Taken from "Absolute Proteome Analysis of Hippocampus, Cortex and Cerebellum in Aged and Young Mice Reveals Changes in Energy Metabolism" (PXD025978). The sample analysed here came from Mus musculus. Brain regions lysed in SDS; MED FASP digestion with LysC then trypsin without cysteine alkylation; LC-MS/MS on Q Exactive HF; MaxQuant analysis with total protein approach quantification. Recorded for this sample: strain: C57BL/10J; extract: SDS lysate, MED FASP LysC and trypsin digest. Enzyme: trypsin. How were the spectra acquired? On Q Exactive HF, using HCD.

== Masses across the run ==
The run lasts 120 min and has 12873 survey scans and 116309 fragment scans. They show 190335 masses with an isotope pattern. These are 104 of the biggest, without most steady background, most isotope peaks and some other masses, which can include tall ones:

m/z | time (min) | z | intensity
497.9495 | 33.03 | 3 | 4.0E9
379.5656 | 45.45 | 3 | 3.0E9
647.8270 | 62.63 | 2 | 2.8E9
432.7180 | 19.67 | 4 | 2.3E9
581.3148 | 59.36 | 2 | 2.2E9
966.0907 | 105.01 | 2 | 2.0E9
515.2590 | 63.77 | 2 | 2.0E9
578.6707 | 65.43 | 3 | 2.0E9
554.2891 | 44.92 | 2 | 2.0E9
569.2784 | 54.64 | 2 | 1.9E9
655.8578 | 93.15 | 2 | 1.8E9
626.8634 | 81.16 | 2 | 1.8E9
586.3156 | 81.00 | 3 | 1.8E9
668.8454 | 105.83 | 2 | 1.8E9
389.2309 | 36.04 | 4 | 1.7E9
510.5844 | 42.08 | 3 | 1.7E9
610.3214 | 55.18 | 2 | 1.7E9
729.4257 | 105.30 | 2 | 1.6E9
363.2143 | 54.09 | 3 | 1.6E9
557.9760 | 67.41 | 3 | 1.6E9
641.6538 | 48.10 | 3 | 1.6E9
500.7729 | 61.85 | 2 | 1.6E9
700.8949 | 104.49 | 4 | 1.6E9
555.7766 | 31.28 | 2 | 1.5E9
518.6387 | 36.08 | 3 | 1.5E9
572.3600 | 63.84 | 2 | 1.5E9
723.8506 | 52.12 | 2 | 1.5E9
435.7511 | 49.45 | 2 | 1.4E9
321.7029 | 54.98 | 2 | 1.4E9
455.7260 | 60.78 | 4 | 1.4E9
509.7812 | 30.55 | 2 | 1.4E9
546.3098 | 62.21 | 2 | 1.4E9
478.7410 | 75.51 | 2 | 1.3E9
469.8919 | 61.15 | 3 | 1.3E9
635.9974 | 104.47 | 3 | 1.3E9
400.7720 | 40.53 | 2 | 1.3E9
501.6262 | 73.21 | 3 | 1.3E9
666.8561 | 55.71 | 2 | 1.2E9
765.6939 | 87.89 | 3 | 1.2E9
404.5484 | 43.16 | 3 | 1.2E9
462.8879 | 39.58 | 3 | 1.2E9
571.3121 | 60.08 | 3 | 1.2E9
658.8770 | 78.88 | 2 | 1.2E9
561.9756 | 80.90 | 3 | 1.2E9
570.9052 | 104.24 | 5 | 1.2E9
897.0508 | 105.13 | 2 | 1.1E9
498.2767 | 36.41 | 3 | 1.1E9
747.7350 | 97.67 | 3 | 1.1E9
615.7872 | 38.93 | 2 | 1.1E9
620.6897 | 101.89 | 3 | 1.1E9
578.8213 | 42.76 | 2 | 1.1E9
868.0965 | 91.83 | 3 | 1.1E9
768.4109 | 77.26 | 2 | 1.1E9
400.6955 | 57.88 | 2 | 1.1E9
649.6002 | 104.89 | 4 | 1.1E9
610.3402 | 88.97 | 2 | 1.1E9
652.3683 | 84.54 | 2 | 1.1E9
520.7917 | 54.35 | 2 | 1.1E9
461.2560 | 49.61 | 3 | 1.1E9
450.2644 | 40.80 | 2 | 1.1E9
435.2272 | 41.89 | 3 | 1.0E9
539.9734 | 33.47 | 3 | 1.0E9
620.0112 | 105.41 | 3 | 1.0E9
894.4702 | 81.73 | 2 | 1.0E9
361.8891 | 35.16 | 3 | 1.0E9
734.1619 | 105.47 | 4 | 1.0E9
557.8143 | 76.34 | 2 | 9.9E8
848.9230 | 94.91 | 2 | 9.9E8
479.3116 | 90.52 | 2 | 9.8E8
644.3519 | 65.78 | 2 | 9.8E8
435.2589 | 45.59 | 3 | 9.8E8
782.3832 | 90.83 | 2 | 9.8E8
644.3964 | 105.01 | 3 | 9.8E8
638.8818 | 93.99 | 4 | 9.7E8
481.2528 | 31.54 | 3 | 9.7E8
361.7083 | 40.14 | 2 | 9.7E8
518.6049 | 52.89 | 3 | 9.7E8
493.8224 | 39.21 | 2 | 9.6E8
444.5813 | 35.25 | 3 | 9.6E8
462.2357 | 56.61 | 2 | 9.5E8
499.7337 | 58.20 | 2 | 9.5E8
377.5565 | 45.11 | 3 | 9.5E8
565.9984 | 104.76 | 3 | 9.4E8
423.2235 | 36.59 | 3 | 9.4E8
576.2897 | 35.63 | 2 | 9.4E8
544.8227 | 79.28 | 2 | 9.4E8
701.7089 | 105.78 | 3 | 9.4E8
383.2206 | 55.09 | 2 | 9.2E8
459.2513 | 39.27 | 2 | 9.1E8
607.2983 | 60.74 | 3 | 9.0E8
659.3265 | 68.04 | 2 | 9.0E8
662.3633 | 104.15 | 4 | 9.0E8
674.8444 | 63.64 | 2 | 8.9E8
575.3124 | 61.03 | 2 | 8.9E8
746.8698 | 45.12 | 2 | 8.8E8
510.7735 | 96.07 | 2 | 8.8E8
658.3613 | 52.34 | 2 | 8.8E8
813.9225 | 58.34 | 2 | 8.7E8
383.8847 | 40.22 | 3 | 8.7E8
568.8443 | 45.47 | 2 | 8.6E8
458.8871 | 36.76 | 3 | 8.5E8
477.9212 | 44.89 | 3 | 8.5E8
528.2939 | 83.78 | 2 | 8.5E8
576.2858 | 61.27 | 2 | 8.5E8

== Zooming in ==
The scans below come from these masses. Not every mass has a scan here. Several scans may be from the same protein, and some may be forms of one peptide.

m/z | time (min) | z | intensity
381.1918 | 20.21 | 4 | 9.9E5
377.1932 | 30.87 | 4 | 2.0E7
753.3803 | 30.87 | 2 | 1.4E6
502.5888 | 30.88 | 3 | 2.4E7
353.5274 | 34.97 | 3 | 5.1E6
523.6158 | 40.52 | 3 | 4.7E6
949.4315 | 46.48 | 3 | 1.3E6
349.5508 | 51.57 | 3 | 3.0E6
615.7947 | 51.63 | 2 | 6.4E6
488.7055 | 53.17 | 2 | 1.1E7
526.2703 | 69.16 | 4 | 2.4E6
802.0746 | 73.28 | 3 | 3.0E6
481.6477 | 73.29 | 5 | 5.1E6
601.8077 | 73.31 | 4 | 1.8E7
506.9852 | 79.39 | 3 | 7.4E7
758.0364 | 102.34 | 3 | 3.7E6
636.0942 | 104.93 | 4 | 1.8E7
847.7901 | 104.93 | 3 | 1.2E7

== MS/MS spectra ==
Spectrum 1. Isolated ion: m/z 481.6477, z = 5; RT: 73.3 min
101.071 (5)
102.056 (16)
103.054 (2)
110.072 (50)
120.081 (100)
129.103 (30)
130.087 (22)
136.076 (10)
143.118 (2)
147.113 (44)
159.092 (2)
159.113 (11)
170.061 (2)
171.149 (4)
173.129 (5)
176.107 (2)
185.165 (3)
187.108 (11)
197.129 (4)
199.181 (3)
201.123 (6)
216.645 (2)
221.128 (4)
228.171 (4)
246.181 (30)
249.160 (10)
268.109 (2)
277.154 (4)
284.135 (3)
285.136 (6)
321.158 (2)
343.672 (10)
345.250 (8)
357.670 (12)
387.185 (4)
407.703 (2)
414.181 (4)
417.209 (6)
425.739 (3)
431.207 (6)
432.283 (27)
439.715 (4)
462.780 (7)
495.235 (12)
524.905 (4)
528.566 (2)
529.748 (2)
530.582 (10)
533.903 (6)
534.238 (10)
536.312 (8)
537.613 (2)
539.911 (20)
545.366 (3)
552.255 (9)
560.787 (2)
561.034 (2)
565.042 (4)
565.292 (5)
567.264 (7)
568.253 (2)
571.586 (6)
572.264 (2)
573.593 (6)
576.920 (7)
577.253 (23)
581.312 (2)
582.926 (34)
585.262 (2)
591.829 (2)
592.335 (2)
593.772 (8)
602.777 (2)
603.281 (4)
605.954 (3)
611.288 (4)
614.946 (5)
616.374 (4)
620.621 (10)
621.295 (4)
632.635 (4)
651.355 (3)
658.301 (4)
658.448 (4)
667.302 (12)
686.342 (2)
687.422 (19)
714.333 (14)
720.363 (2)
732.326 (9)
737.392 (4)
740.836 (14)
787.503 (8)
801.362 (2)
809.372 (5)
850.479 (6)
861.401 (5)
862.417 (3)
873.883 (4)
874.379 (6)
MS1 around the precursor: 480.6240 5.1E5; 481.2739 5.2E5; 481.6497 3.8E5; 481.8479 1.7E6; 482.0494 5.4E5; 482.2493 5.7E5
Assignments:
101.071,immonium Q
102.056,immonium E
110.072,immonium H
120.081,immonium F
129.103,y1-H2O
130.087,y1-NH3
147.113,y1
159.113,int SV-CO
173.129,y3++
187.108,int SV
201.123,int IS
216.645,y4++
221.128,a2
228.171,y2-H2O
246.181,y2
285.136,int HF
345.250,y3
357.670,b6++
414.181,int EFH
431.207,b7++
432.283,y4
462.780,y8++
495.235,b8++
536.312,y9++
539.911,b13+++
545.366,y5
552.255,b9++
582.926,b14+++
591.829,y10-H2O++
592.335,y10-H2O++ M+1
593.772,b10-H2O++
602.777,b10++
620.621,b15+++
651.355,y11++
658.301,b11-H2O++
658.448,y6
667.302,b11++
686.342,a6
714.333,b6
732.326,b12-NH3++
740.836,b12++
787.503,y7
809.372,b13++
861.401,b7
873.883,b14++
874.379,b14++ M+1
What it could be:
1. FTDRGHFQNTEFHELISVVK: 99%

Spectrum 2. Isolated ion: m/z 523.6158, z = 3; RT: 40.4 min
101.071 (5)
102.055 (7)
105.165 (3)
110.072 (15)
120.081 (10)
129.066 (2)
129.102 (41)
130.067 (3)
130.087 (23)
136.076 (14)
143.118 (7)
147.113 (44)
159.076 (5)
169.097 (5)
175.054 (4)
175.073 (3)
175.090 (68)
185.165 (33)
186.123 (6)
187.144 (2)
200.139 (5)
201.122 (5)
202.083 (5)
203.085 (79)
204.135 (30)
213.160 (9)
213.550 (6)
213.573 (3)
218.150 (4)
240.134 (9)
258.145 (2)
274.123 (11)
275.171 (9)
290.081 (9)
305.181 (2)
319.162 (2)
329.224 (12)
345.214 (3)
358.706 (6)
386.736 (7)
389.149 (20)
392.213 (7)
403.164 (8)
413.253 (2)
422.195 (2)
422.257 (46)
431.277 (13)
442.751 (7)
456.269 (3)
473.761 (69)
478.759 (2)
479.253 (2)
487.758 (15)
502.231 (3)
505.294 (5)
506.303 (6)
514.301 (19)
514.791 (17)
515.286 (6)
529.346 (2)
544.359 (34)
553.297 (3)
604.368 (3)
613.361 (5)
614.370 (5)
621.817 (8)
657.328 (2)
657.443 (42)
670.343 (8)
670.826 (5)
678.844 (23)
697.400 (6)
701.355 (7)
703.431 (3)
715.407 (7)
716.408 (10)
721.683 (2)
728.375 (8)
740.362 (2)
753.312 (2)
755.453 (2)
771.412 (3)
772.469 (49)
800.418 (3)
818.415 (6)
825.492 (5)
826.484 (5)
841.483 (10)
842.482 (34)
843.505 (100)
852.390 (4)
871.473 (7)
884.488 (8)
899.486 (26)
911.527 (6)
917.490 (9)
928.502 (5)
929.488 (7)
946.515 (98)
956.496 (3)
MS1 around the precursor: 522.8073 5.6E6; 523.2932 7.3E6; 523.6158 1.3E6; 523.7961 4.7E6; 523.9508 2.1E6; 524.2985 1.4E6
Assignments:
102.055,immonium E
110.072,immonium H
129.102,y1-H2O
130.087,y1-NH3
147.113,y1
185.165,a2
200.139,y2-H2O
201.122,y2-NH3
213.160,b2
218.150,y2
305.181,y3
392.213,y4
456.269,y9++
505.294,y5
604.368,y6
621.817,y12++
678.844,y13++
703.431,y7
728.375,y14++
911.527,y9
What it could be:
1. IVNSDEHAVVISSAK: 90%
Looks chimeric with: VCADLIRGAK [z=2] - b2 203.085, b3 274.123, y3 275.171, b4 389.149, b5 502.231, y5 544.359, y6 657.443, b7 771.412, y7 772.469, y8 843.505, y9 946.515

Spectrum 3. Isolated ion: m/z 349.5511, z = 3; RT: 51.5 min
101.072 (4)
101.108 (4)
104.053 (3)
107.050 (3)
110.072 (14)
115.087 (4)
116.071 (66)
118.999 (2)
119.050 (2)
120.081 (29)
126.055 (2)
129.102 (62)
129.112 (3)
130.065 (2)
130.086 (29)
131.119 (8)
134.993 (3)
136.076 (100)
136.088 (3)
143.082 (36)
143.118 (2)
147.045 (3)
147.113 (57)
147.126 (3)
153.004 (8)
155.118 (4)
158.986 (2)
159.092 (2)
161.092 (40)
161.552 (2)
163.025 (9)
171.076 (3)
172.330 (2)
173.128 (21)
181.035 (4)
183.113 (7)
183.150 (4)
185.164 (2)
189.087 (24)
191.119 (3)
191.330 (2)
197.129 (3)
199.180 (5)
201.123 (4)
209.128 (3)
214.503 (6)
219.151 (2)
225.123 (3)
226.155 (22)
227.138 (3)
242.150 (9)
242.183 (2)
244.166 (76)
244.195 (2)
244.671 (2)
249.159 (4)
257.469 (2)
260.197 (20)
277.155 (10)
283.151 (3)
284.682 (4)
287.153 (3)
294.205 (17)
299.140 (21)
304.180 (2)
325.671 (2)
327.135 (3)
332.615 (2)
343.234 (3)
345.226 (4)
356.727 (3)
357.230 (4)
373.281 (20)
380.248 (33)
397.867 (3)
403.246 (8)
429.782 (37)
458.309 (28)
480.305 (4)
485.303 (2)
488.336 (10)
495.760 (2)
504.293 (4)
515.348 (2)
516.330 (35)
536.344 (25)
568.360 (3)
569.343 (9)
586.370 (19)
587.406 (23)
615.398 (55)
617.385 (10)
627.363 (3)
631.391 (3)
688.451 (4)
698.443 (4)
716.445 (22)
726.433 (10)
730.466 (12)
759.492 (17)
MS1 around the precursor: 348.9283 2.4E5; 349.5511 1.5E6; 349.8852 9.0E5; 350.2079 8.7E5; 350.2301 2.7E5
Assignments:
101.108,immonium K
120.081,immonium F
129.102,y1-H2O
129.112,immonium R
130.086,y1-NH3
147.113,y1
161.092,a2
171.076,b2-H2O
189.087,b2
226.155,y2-H2O
227.138,y2-NH3
244.166,y2
343.234,y3
380.248,y6++
403.246,int VFR
429.782,y7++
480.305,y8++
504.293,int TVFR
516.330,int VFRI
759.492,y6
What it could be:
1. STVFRIVPK: 99%

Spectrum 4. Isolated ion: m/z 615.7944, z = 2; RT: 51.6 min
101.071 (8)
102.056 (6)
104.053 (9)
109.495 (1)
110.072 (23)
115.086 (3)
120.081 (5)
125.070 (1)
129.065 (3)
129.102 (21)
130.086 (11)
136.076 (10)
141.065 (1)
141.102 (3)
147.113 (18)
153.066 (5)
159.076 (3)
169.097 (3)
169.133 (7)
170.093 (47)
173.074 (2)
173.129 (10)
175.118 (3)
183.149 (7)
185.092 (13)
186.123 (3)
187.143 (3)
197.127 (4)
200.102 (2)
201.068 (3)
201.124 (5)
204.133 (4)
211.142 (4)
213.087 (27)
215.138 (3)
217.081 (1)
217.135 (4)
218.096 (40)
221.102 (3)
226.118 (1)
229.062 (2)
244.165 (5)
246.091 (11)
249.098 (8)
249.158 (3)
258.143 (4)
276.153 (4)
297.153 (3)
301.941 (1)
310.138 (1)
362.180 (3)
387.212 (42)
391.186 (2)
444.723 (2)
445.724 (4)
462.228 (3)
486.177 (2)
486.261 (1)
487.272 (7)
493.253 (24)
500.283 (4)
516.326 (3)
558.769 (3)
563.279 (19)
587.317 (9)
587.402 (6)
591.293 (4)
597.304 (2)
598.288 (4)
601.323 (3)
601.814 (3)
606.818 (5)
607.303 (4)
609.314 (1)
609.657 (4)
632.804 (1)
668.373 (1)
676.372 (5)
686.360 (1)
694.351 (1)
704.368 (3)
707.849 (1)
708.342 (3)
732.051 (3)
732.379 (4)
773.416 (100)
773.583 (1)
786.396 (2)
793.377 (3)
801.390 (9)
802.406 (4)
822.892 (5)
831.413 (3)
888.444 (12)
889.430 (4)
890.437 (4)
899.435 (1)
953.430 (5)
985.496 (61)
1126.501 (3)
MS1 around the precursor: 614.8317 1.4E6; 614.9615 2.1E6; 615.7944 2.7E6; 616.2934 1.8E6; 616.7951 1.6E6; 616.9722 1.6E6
Assignments:
102.056,immonium E
104.053,immonium M
183.149,int PI-CO
185.092,int PD-CO
187.143,int IT-CO
197.127,int IT-H2O
211.142,int PI
213.087,int PD
215.138,int IT
217.081,y2-H2O
218.096,a2
229.062,b2-NH3
246.091,b2
310.138,int PDP
387.212,y7++
444.723,y8++
462.228,y4
493.253,y9++
558.769,y10++
563.279,y5
668.373,int PITARE
676.372,y6
773.416,y7
888.444,y8
985.496,y9
What it could be:
1. NMPDPITARES: 99%

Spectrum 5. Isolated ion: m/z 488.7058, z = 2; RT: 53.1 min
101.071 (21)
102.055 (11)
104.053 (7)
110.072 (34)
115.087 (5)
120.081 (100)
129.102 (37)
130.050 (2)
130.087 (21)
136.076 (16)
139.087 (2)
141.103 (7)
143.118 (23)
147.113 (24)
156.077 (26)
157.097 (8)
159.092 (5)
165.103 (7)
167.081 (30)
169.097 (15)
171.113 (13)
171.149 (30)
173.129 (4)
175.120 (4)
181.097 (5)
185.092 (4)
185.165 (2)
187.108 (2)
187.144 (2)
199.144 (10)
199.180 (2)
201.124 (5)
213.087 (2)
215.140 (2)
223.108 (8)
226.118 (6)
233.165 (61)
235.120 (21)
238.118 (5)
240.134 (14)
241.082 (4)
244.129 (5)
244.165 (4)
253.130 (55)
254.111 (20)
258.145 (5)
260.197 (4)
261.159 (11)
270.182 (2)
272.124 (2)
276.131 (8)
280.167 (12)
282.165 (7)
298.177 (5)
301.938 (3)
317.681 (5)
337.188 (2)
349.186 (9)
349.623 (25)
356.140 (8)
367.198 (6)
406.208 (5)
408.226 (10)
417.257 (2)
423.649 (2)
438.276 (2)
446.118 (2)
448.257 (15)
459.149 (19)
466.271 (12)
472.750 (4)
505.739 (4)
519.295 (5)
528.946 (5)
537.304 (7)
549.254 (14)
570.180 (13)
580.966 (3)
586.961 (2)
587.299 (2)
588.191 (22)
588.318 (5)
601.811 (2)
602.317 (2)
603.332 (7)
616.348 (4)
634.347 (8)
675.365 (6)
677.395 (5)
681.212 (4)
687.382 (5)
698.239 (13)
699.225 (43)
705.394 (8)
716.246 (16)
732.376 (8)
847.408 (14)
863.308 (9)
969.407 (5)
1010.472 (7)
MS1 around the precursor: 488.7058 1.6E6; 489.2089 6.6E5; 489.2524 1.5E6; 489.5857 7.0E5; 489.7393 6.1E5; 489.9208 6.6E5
Assignments:
101.071,immonium Q
102.055,immonium E
110.072,immonium H
120.081,immonium F
156.077,y1
233.165,a2
235.120,y2-H2O
253.130,y2
261.159,b2
349.623,y6-H2O++
356.140,y3
423.649,y7-NH3++
459.149,y4
570.180,y5-H2O
588.191,y5
698.239,y6-H2O
699.225,y6-NH3
716.246,y6
What it could be:
1. LFQECCPH: 99%

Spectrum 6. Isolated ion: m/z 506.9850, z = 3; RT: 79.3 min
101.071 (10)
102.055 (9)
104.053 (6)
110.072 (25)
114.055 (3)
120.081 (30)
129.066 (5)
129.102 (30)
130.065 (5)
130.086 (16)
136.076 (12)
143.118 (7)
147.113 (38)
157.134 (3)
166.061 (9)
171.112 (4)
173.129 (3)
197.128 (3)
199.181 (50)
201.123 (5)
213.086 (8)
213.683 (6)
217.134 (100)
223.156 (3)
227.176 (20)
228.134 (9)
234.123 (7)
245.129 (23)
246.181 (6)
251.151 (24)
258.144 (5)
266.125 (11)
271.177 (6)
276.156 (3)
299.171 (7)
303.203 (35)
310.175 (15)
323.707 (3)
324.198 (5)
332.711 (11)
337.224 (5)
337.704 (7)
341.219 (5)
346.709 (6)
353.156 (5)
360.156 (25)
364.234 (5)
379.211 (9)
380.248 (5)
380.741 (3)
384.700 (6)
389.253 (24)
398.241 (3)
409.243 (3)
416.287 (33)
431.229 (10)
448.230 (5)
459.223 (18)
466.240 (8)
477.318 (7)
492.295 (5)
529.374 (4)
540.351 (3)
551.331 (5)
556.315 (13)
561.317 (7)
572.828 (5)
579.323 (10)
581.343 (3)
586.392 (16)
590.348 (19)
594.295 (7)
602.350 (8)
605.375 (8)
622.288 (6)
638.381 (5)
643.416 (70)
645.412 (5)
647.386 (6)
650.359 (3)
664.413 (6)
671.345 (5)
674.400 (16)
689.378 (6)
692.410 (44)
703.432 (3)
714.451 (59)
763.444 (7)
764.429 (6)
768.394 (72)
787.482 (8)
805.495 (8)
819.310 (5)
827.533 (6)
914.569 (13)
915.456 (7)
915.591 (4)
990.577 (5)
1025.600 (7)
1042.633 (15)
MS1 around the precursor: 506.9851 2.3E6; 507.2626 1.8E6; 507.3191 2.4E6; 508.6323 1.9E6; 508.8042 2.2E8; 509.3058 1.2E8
Assignments:
101.071,immonium Q
110.072,immonium H
129.066,int AG
129.102,y1-H2O
130.086,y1-NH3
143.118,int GI-CO
147.113,y1
171.112,int GI
173.129,int SL-CO
199.181,a2
201.123,int SL
223.156,int IH-CO
227.176,b2
228.134,int GGI
246.181,y2
251.151,int IH
266.125,int HQ
299.171,int LAGG
303.203,y3
337.704,b6-H2O++
341.219,int GGII
346.709,b6++
353.156,int HQS
364.234,int LIH
379.211,int IHQ
416.287,y4
466.240,int IHQS
477.318,b4
492.295,int LIHQ
529.374,y5
581.343,y12-H2O++
586.392,y6
590.348,y12++
605.375,b5
638.381,y13-NH3++
643.416,y7
664.413,a6
674.400,b6-H2O
692.410,b6
703.432,y14++
714.451,y8
787.482,b7-H2O
805.495,b7
827.533,y9
914.569,y10
990.577,b10
1025.600,y11-NH3
1042.633,y11
What it could be:
1. LLIHQSLAGGIIGVK: 99%

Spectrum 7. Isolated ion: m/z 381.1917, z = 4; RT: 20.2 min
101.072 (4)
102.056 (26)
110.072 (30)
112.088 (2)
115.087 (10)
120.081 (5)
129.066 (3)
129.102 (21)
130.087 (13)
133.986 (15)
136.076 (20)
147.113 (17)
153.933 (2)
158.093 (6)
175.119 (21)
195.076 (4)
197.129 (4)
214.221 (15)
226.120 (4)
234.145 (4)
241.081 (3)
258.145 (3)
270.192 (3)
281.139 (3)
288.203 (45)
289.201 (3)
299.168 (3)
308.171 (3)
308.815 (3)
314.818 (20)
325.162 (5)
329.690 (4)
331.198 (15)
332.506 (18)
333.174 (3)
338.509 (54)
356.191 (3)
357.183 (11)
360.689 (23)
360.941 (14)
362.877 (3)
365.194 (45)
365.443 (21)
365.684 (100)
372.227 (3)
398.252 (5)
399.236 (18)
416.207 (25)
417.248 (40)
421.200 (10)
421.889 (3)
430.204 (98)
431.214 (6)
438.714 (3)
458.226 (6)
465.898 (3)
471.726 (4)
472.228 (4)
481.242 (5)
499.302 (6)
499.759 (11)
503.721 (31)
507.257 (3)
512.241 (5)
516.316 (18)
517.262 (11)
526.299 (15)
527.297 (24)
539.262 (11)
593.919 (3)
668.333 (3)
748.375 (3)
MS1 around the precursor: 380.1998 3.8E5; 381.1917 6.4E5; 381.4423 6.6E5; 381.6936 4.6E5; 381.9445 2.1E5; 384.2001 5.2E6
Assignments:
102.056,immonium E
112.088,immonium R-NH3
158.093,y1-NH3
175.119,y1
270.192,y2-H2O
288.203,y2
299.168,b5-H2O++
308.171,b5++
365.194,p-CH4SO++++
365.443,p-CH4SO++++ M+1
365.684,b6++
399.236,y3-H2O
417.248,y3
421.200,b7-H2O++
430.204,b7++
503.721,b8++
516.316,y4
What it could be:
1. RSRNTDEM[Oxidation]VELR: 99%

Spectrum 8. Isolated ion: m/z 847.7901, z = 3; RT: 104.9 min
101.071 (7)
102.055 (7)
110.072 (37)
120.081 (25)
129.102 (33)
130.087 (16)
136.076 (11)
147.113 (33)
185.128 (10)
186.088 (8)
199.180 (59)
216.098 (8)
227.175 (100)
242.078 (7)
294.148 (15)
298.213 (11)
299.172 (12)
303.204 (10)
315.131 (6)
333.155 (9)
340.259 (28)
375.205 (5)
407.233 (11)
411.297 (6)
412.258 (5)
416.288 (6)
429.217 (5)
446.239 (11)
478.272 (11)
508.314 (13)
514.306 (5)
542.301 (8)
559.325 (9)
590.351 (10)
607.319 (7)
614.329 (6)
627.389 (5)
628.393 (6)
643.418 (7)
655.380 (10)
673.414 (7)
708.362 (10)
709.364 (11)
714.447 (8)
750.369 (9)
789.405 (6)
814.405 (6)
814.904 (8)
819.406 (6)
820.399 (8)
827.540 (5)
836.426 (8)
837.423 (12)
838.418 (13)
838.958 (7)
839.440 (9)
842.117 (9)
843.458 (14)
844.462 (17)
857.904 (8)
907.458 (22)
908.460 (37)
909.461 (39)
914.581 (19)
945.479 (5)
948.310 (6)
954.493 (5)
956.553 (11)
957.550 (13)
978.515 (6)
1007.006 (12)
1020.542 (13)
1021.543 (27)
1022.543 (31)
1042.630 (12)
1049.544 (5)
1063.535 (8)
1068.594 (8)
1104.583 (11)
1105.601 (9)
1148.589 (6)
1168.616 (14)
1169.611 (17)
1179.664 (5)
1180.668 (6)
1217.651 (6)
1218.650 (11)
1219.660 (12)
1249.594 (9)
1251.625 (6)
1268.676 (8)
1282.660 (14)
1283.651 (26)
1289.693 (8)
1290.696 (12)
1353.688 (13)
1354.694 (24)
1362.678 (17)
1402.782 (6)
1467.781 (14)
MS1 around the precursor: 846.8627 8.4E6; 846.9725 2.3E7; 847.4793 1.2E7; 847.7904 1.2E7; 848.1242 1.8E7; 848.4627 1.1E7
Compared with scan 6, this peptide measures about 1022.42 Da heavier. Recurring here: that scan's y3, y4, y7, y8, y9, y10, y11 and y12++. Moved by the same mass, divided by the ion's charge: scan 6's b2 to 1249.594 (b11 here), b6++ to 857.904 (b15++ here).
Assignments:
101.071,immonium Q
102.055,immonium E
110.072,immonium H
120.081,immonium F
129.102,y1-H2O
130.087,y1-NH3
147.113,y1
186.088,int AGG
242.078,b3-H2O
299.172,int LAGG
303.204,y3
340.259,int LLI
416.288,y4
590.351,y12++
643.418,y7
714.447,y8
750.369,b13++
814.405,b14++
814.904,b14++ M+1
827.540,y9
842.117,p-NH3+++
857.904,b15++
914.581,y10
1007.006,b19++
1042.630,y11
1063.535,b20++
1148.589,b22++
1179.664,y12
1180.668,y12 M+1
1249.594,b11
1362.678,b12
What it could be:
1. GSDFDCELRLLIHQSLAGGIIGVK: 99%

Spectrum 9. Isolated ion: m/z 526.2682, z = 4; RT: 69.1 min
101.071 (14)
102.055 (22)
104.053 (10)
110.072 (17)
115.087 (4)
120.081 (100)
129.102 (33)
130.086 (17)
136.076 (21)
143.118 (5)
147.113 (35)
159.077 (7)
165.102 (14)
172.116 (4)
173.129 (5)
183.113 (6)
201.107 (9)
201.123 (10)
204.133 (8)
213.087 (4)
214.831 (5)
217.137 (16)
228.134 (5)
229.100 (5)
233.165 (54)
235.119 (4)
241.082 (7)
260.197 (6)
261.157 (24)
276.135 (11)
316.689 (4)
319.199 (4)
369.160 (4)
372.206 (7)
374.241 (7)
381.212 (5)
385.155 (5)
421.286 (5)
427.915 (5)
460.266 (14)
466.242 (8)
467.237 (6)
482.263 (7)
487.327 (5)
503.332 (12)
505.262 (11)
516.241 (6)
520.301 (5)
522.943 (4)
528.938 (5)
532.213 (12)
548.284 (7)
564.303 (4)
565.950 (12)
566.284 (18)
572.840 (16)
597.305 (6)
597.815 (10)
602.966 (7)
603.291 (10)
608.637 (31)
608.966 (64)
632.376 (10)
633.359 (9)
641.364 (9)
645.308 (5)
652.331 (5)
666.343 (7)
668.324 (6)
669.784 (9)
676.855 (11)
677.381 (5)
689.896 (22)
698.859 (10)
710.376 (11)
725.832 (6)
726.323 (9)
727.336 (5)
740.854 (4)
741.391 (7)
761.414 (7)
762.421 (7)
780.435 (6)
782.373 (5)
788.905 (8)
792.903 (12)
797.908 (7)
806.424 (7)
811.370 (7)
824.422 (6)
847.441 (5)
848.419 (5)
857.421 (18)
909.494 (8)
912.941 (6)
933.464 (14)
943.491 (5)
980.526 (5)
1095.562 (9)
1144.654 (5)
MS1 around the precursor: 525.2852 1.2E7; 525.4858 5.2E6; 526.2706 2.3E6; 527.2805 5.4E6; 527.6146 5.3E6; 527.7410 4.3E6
Assignments:
101.071,immonium Q
102.055,immonium E
110.072,immonium H
120.081,immonium F
129.102,y1-H2O
130.086,y1-NH3
147.113,y1
204.133,y2
228.134,int IGG
233.165,a2
261.157,b2
374.241,y4
421.286,y8++
427.915,y12+++
460.266,y13+++
487.327,y5
528.938,y15+++
572.840,y11++
641.364,y12++
689.896,y13++
741.391,y14++
792.903,y15++
848.419,y16-H2O++
857.421,y16++
912.941,b16-NH3++
1144.654,y11
What it could be:
1. LFQECCPHSTDRVVLIGGK: 99%

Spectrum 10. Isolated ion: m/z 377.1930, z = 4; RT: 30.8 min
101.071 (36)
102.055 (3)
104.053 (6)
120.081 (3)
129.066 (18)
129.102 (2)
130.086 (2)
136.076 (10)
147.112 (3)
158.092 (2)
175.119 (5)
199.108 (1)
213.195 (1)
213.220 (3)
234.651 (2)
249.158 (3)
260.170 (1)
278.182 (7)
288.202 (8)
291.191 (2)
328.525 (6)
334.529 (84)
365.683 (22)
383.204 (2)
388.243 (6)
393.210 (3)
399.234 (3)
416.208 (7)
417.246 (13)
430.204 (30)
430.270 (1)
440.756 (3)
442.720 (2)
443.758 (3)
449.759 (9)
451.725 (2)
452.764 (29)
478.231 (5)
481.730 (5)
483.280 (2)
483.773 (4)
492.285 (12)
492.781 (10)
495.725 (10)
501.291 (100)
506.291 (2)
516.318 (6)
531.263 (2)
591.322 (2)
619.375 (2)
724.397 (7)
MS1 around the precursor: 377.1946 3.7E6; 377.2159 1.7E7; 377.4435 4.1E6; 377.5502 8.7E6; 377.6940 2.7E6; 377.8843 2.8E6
Compared with scan 7, the neutral mass is about 15.99 Da lighter. Recurring here: that scan's b6++, b7++, y1, y2, y3 and y4. Moved by the same mass, divided by the ion's charge: scan 7's b8++ to 495.725.
Assignments:
102.055,immonium E
104.053,immonium M
158.092,y1-NH3
175.119,y1
288.202,y2
365.683,b6++
399.234,y3-H2O
417.246,y3
430.204,b7++
495.725,b8++
516.318,y4
What it could be:
1. RSRNTDEMVELR: 99%

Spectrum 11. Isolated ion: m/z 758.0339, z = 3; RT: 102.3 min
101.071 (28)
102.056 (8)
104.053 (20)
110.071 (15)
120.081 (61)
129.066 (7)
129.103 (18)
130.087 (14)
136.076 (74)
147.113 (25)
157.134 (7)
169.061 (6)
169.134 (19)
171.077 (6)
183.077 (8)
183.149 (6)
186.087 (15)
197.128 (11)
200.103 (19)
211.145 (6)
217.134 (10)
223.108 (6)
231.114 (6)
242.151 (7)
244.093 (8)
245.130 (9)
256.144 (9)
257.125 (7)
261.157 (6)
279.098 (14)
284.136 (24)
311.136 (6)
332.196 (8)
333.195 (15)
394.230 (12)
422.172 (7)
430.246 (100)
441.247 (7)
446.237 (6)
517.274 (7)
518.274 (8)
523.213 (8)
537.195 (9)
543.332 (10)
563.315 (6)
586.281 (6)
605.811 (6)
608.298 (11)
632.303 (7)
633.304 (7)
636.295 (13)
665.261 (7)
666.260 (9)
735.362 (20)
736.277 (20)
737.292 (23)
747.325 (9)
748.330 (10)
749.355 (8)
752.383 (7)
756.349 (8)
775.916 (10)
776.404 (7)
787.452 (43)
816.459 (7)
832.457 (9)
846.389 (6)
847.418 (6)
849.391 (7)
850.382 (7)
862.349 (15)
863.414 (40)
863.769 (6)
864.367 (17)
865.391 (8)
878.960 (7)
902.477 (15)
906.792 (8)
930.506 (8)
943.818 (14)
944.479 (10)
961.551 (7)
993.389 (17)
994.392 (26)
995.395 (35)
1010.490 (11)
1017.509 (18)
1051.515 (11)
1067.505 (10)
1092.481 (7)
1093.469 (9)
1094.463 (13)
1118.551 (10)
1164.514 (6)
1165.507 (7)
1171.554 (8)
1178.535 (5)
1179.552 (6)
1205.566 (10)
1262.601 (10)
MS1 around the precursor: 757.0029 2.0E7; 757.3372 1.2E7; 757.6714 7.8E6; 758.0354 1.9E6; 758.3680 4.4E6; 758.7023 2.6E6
Assignments:
101.071,immonium Q
110.071,immonium H
120.081,immonium F
129.103,y1-H2O
130.087,y1-NH3
147.113,y1
169.061,b2-NH3
186.087,b2
333.195,y2
394.230,y6++
430.246,y3
523.213,b5
543.332,y4
608.298,a6
636.295,b6
735.362,b7
787.452,y6
846.389,b8-NH3
863.414,b8
865.391,b16++
902.477,y7
1010.490,b9
1017.509,y8
1067.505,b10
1118.551,y9
1205.566,y10
1262.601,y11
What it could be:
1. ANCPHIVQFGSTDDPFLPWK: 99%

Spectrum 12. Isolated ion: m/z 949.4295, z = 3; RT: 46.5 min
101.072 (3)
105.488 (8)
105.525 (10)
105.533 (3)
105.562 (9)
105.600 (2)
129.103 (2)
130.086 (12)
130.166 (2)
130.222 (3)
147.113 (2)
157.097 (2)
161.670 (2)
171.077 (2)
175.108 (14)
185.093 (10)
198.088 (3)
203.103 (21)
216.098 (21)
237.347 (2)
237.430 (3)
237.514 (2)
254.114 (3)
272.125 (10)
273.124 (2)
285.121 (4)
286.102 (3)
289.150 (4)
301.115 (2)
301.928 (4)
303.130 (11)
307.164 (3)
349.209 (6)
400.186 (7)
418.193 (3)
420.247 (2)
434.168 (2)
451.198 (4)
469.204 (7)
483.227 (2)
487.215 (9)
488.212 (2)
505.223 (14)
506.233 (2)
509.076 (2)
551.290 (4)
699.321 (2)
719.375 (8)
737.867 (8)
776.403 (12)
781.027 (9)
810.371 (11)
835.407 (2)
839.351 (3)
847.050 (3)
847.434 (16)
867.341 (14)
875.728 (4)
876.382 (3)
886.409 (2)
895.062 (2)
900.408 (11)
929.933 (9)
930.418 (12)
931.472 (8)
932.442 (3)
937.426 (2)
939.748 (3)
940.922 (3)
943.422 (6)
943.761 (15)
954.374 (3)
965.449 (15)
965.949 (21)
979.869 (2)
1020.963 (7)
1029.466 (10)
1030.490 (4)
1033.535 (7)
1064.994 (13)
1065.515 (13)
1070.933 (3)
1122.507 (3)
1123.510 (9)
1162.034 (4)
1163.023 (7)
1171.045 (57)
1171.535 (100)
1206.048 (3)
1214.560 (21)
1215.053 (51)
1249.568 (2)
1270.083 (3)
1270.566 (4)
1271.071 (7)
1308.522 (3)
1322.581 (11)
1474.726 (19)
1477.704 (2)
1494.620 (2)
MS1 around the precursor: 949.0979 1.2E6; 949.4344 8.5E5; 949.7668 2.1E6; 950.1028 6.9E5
Assignments:
101.072,immonium Q
129.103,y1-H2O
130.086,y1-NH3
147.113,y1
175.108,y3++
185.093,b2-H2O
198.088,int SQ-H2O
203.103,b2
216.098,int SQ
272.125,b3-H2O
285.121,int SQS-H2O
303.130,int SQS
349.209,y3
400.186,b4-H2O
418.193,b4
420.247,y4
487.215,b5-H2O
505.223,b5
551.290,y5
719.375,y7
737.867,y15++
776.403,y8
847.434,y9
886.409,y18++
929.933,y19++
943.422,p-NH3+++
943.761,p-NH3+++ M+1
965.449,y20++
965.949,y20++ M+1
1020.963,y21-NH3++
1029.466,y21++
1033.535,y11
1064.994,y22++
1122.507,y23++
1162.034,y24-H2O++
1171.045,y24++
1206.048,y25-NH3++
1214.560,y25++
1215.053,y25++ M+1
1270.083,y26-NH3++
1474.726,y15
What it could be:
1. TTSQSPDAQASCGHPQTDSVAGPAMATTK via the M+1 peak: 99%

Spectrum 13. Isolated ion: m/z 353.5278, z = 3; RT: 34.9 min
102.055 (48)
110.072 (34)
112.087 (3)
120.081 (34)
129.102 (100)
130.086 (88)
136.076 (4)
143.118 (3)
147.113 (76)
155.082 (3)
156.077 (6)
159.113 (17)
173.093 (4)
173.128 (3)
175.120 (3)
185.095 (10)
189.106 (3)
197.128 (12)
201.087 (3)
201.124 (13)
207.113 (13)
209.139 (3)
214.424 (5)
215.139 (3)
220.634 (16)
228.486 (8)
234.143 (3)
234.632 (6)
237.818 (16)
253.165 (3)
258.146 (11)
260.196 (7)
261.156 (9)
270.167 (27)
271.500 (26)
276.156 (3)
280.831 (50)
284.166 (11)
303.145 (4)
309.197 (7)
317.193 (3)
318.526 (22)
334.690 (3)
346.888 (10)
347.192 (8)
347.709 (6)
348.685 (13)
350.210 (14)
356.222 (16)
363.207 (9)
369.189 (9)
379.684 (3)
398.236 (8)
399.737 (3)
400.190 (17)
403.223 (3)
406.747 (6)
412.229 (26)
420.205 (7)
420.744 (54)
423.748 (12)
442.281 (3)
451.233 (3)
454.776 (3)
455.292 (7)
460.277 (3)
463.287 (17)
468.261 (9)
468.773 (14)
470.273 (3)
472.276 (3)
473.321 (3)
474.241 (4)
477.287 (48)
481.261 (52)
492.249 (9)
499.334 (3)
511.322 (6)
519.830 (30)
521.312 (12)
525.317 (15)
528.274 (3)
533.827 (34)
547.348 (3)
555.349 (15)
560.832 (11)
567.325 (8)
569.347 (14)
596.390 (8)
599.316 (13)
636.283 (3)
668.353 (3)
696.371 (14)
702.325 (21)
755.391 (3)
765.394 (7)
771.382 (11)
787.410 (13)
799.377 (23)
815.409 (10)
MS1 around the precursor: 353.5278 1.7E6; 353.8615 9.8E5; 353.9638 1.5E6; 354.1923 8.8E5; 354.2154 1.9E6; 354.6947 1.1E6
Assignments:
102.055,immonium E
112.087,immonium R-NH3
129.102,y1-H2O
130.086,y1-NH3
147.113,y1
185.095,b3++
234.632,b4++
260.196,y2
284.166,b5++
348.685,b6++
363.207,y3
369.189,b3
400.190,b7++
423.748,y7++
451.233,b4-NH3
468.261,b4
470.273,int DRVV
474.241,y4-H2O
481.261,y8++
492.249,y4
567.325,b5
696.371,b6
771.382,a7
799.377,b7
What it could be:
1. PDRVVECIK: 99%

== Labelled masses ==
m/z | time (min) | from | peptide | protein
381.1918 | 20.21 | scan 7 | RSRNTDEM[Oxidation]VELR | Hnrnpk
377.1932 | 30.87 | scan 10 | RSRNTDEMVELR | Hnrnpk
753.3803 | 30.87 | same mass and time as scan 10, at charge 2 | RSRNTDEMVELR | Hnrnpk
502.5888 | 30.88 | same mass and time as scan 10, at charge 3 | RSRNTDEMVELR | Hnrnpk
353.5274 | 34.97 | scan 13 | PDRVVECIK | Hnrnpk
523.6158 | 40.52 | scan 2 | IVNSDEHAVVISSAK | Dgkh
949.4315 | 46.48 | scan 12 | TTSQSPDAQASCGHPQTDSVAGPAMATTK via the M+1 peak | Dgkh
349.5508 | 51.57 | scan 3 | STVFRIVPK | Dgkh
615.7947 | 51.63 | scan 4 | NMPDPITARES | Rbbp9
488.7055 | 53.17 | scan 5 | LFQECCPH | Hnrnpk
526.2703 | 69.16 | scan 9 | LFQECCPHSTDRVVLIGGK | Hnrnpk
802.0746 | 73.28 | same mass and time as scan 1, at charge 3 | FTDRGHFQNTEFHELISVVK | Rbbp9
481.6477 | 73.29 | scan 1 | FTDRGHFQNTEFHELISVVK | Rbbp9
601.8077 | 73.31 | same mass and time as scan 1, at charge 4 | FTDRGHFQNTEFHELISVVK | Rbbp9
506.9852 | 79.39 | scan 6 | LLIHQSLAGGIIGVK | Hnrnpk
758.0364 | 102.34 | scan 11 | ANCPHIVQFGSTDDPFLPWK | Rbbp9
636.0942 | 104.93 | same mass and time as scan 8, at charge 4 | GSDFDCELRLLIHQSLAGGIIGVK | Hnrnpk
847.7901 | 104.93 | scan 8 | GSDFDCELRLLIHQSLAGGIIGVK | Hnrnpk

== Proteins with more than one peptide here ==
- Scans 1, 4 and 11: 3 peptides of Serine hydrolase RBBP9 (Rbbp9, O88851). These scans cover residues 43-53, 125-144 and 160-179 of its 186 residues.
- Scans 2, 3 and 12: 3 peptides of Diacylglycerol kinase eta (Dgkh, D3YXJ0). These scans cover residues 496-510, 673-701 and 1116-1124 of its 1211 residues.
- Scans 5, 6, 7, 8, 9, 10 and 13: 6 peptides of Heterogeneous nuclear ribonucleoprotein K (Hnrnpk, P61979). These scans cover residues 35-46, 140-163 and 180-207 of its 463 residues.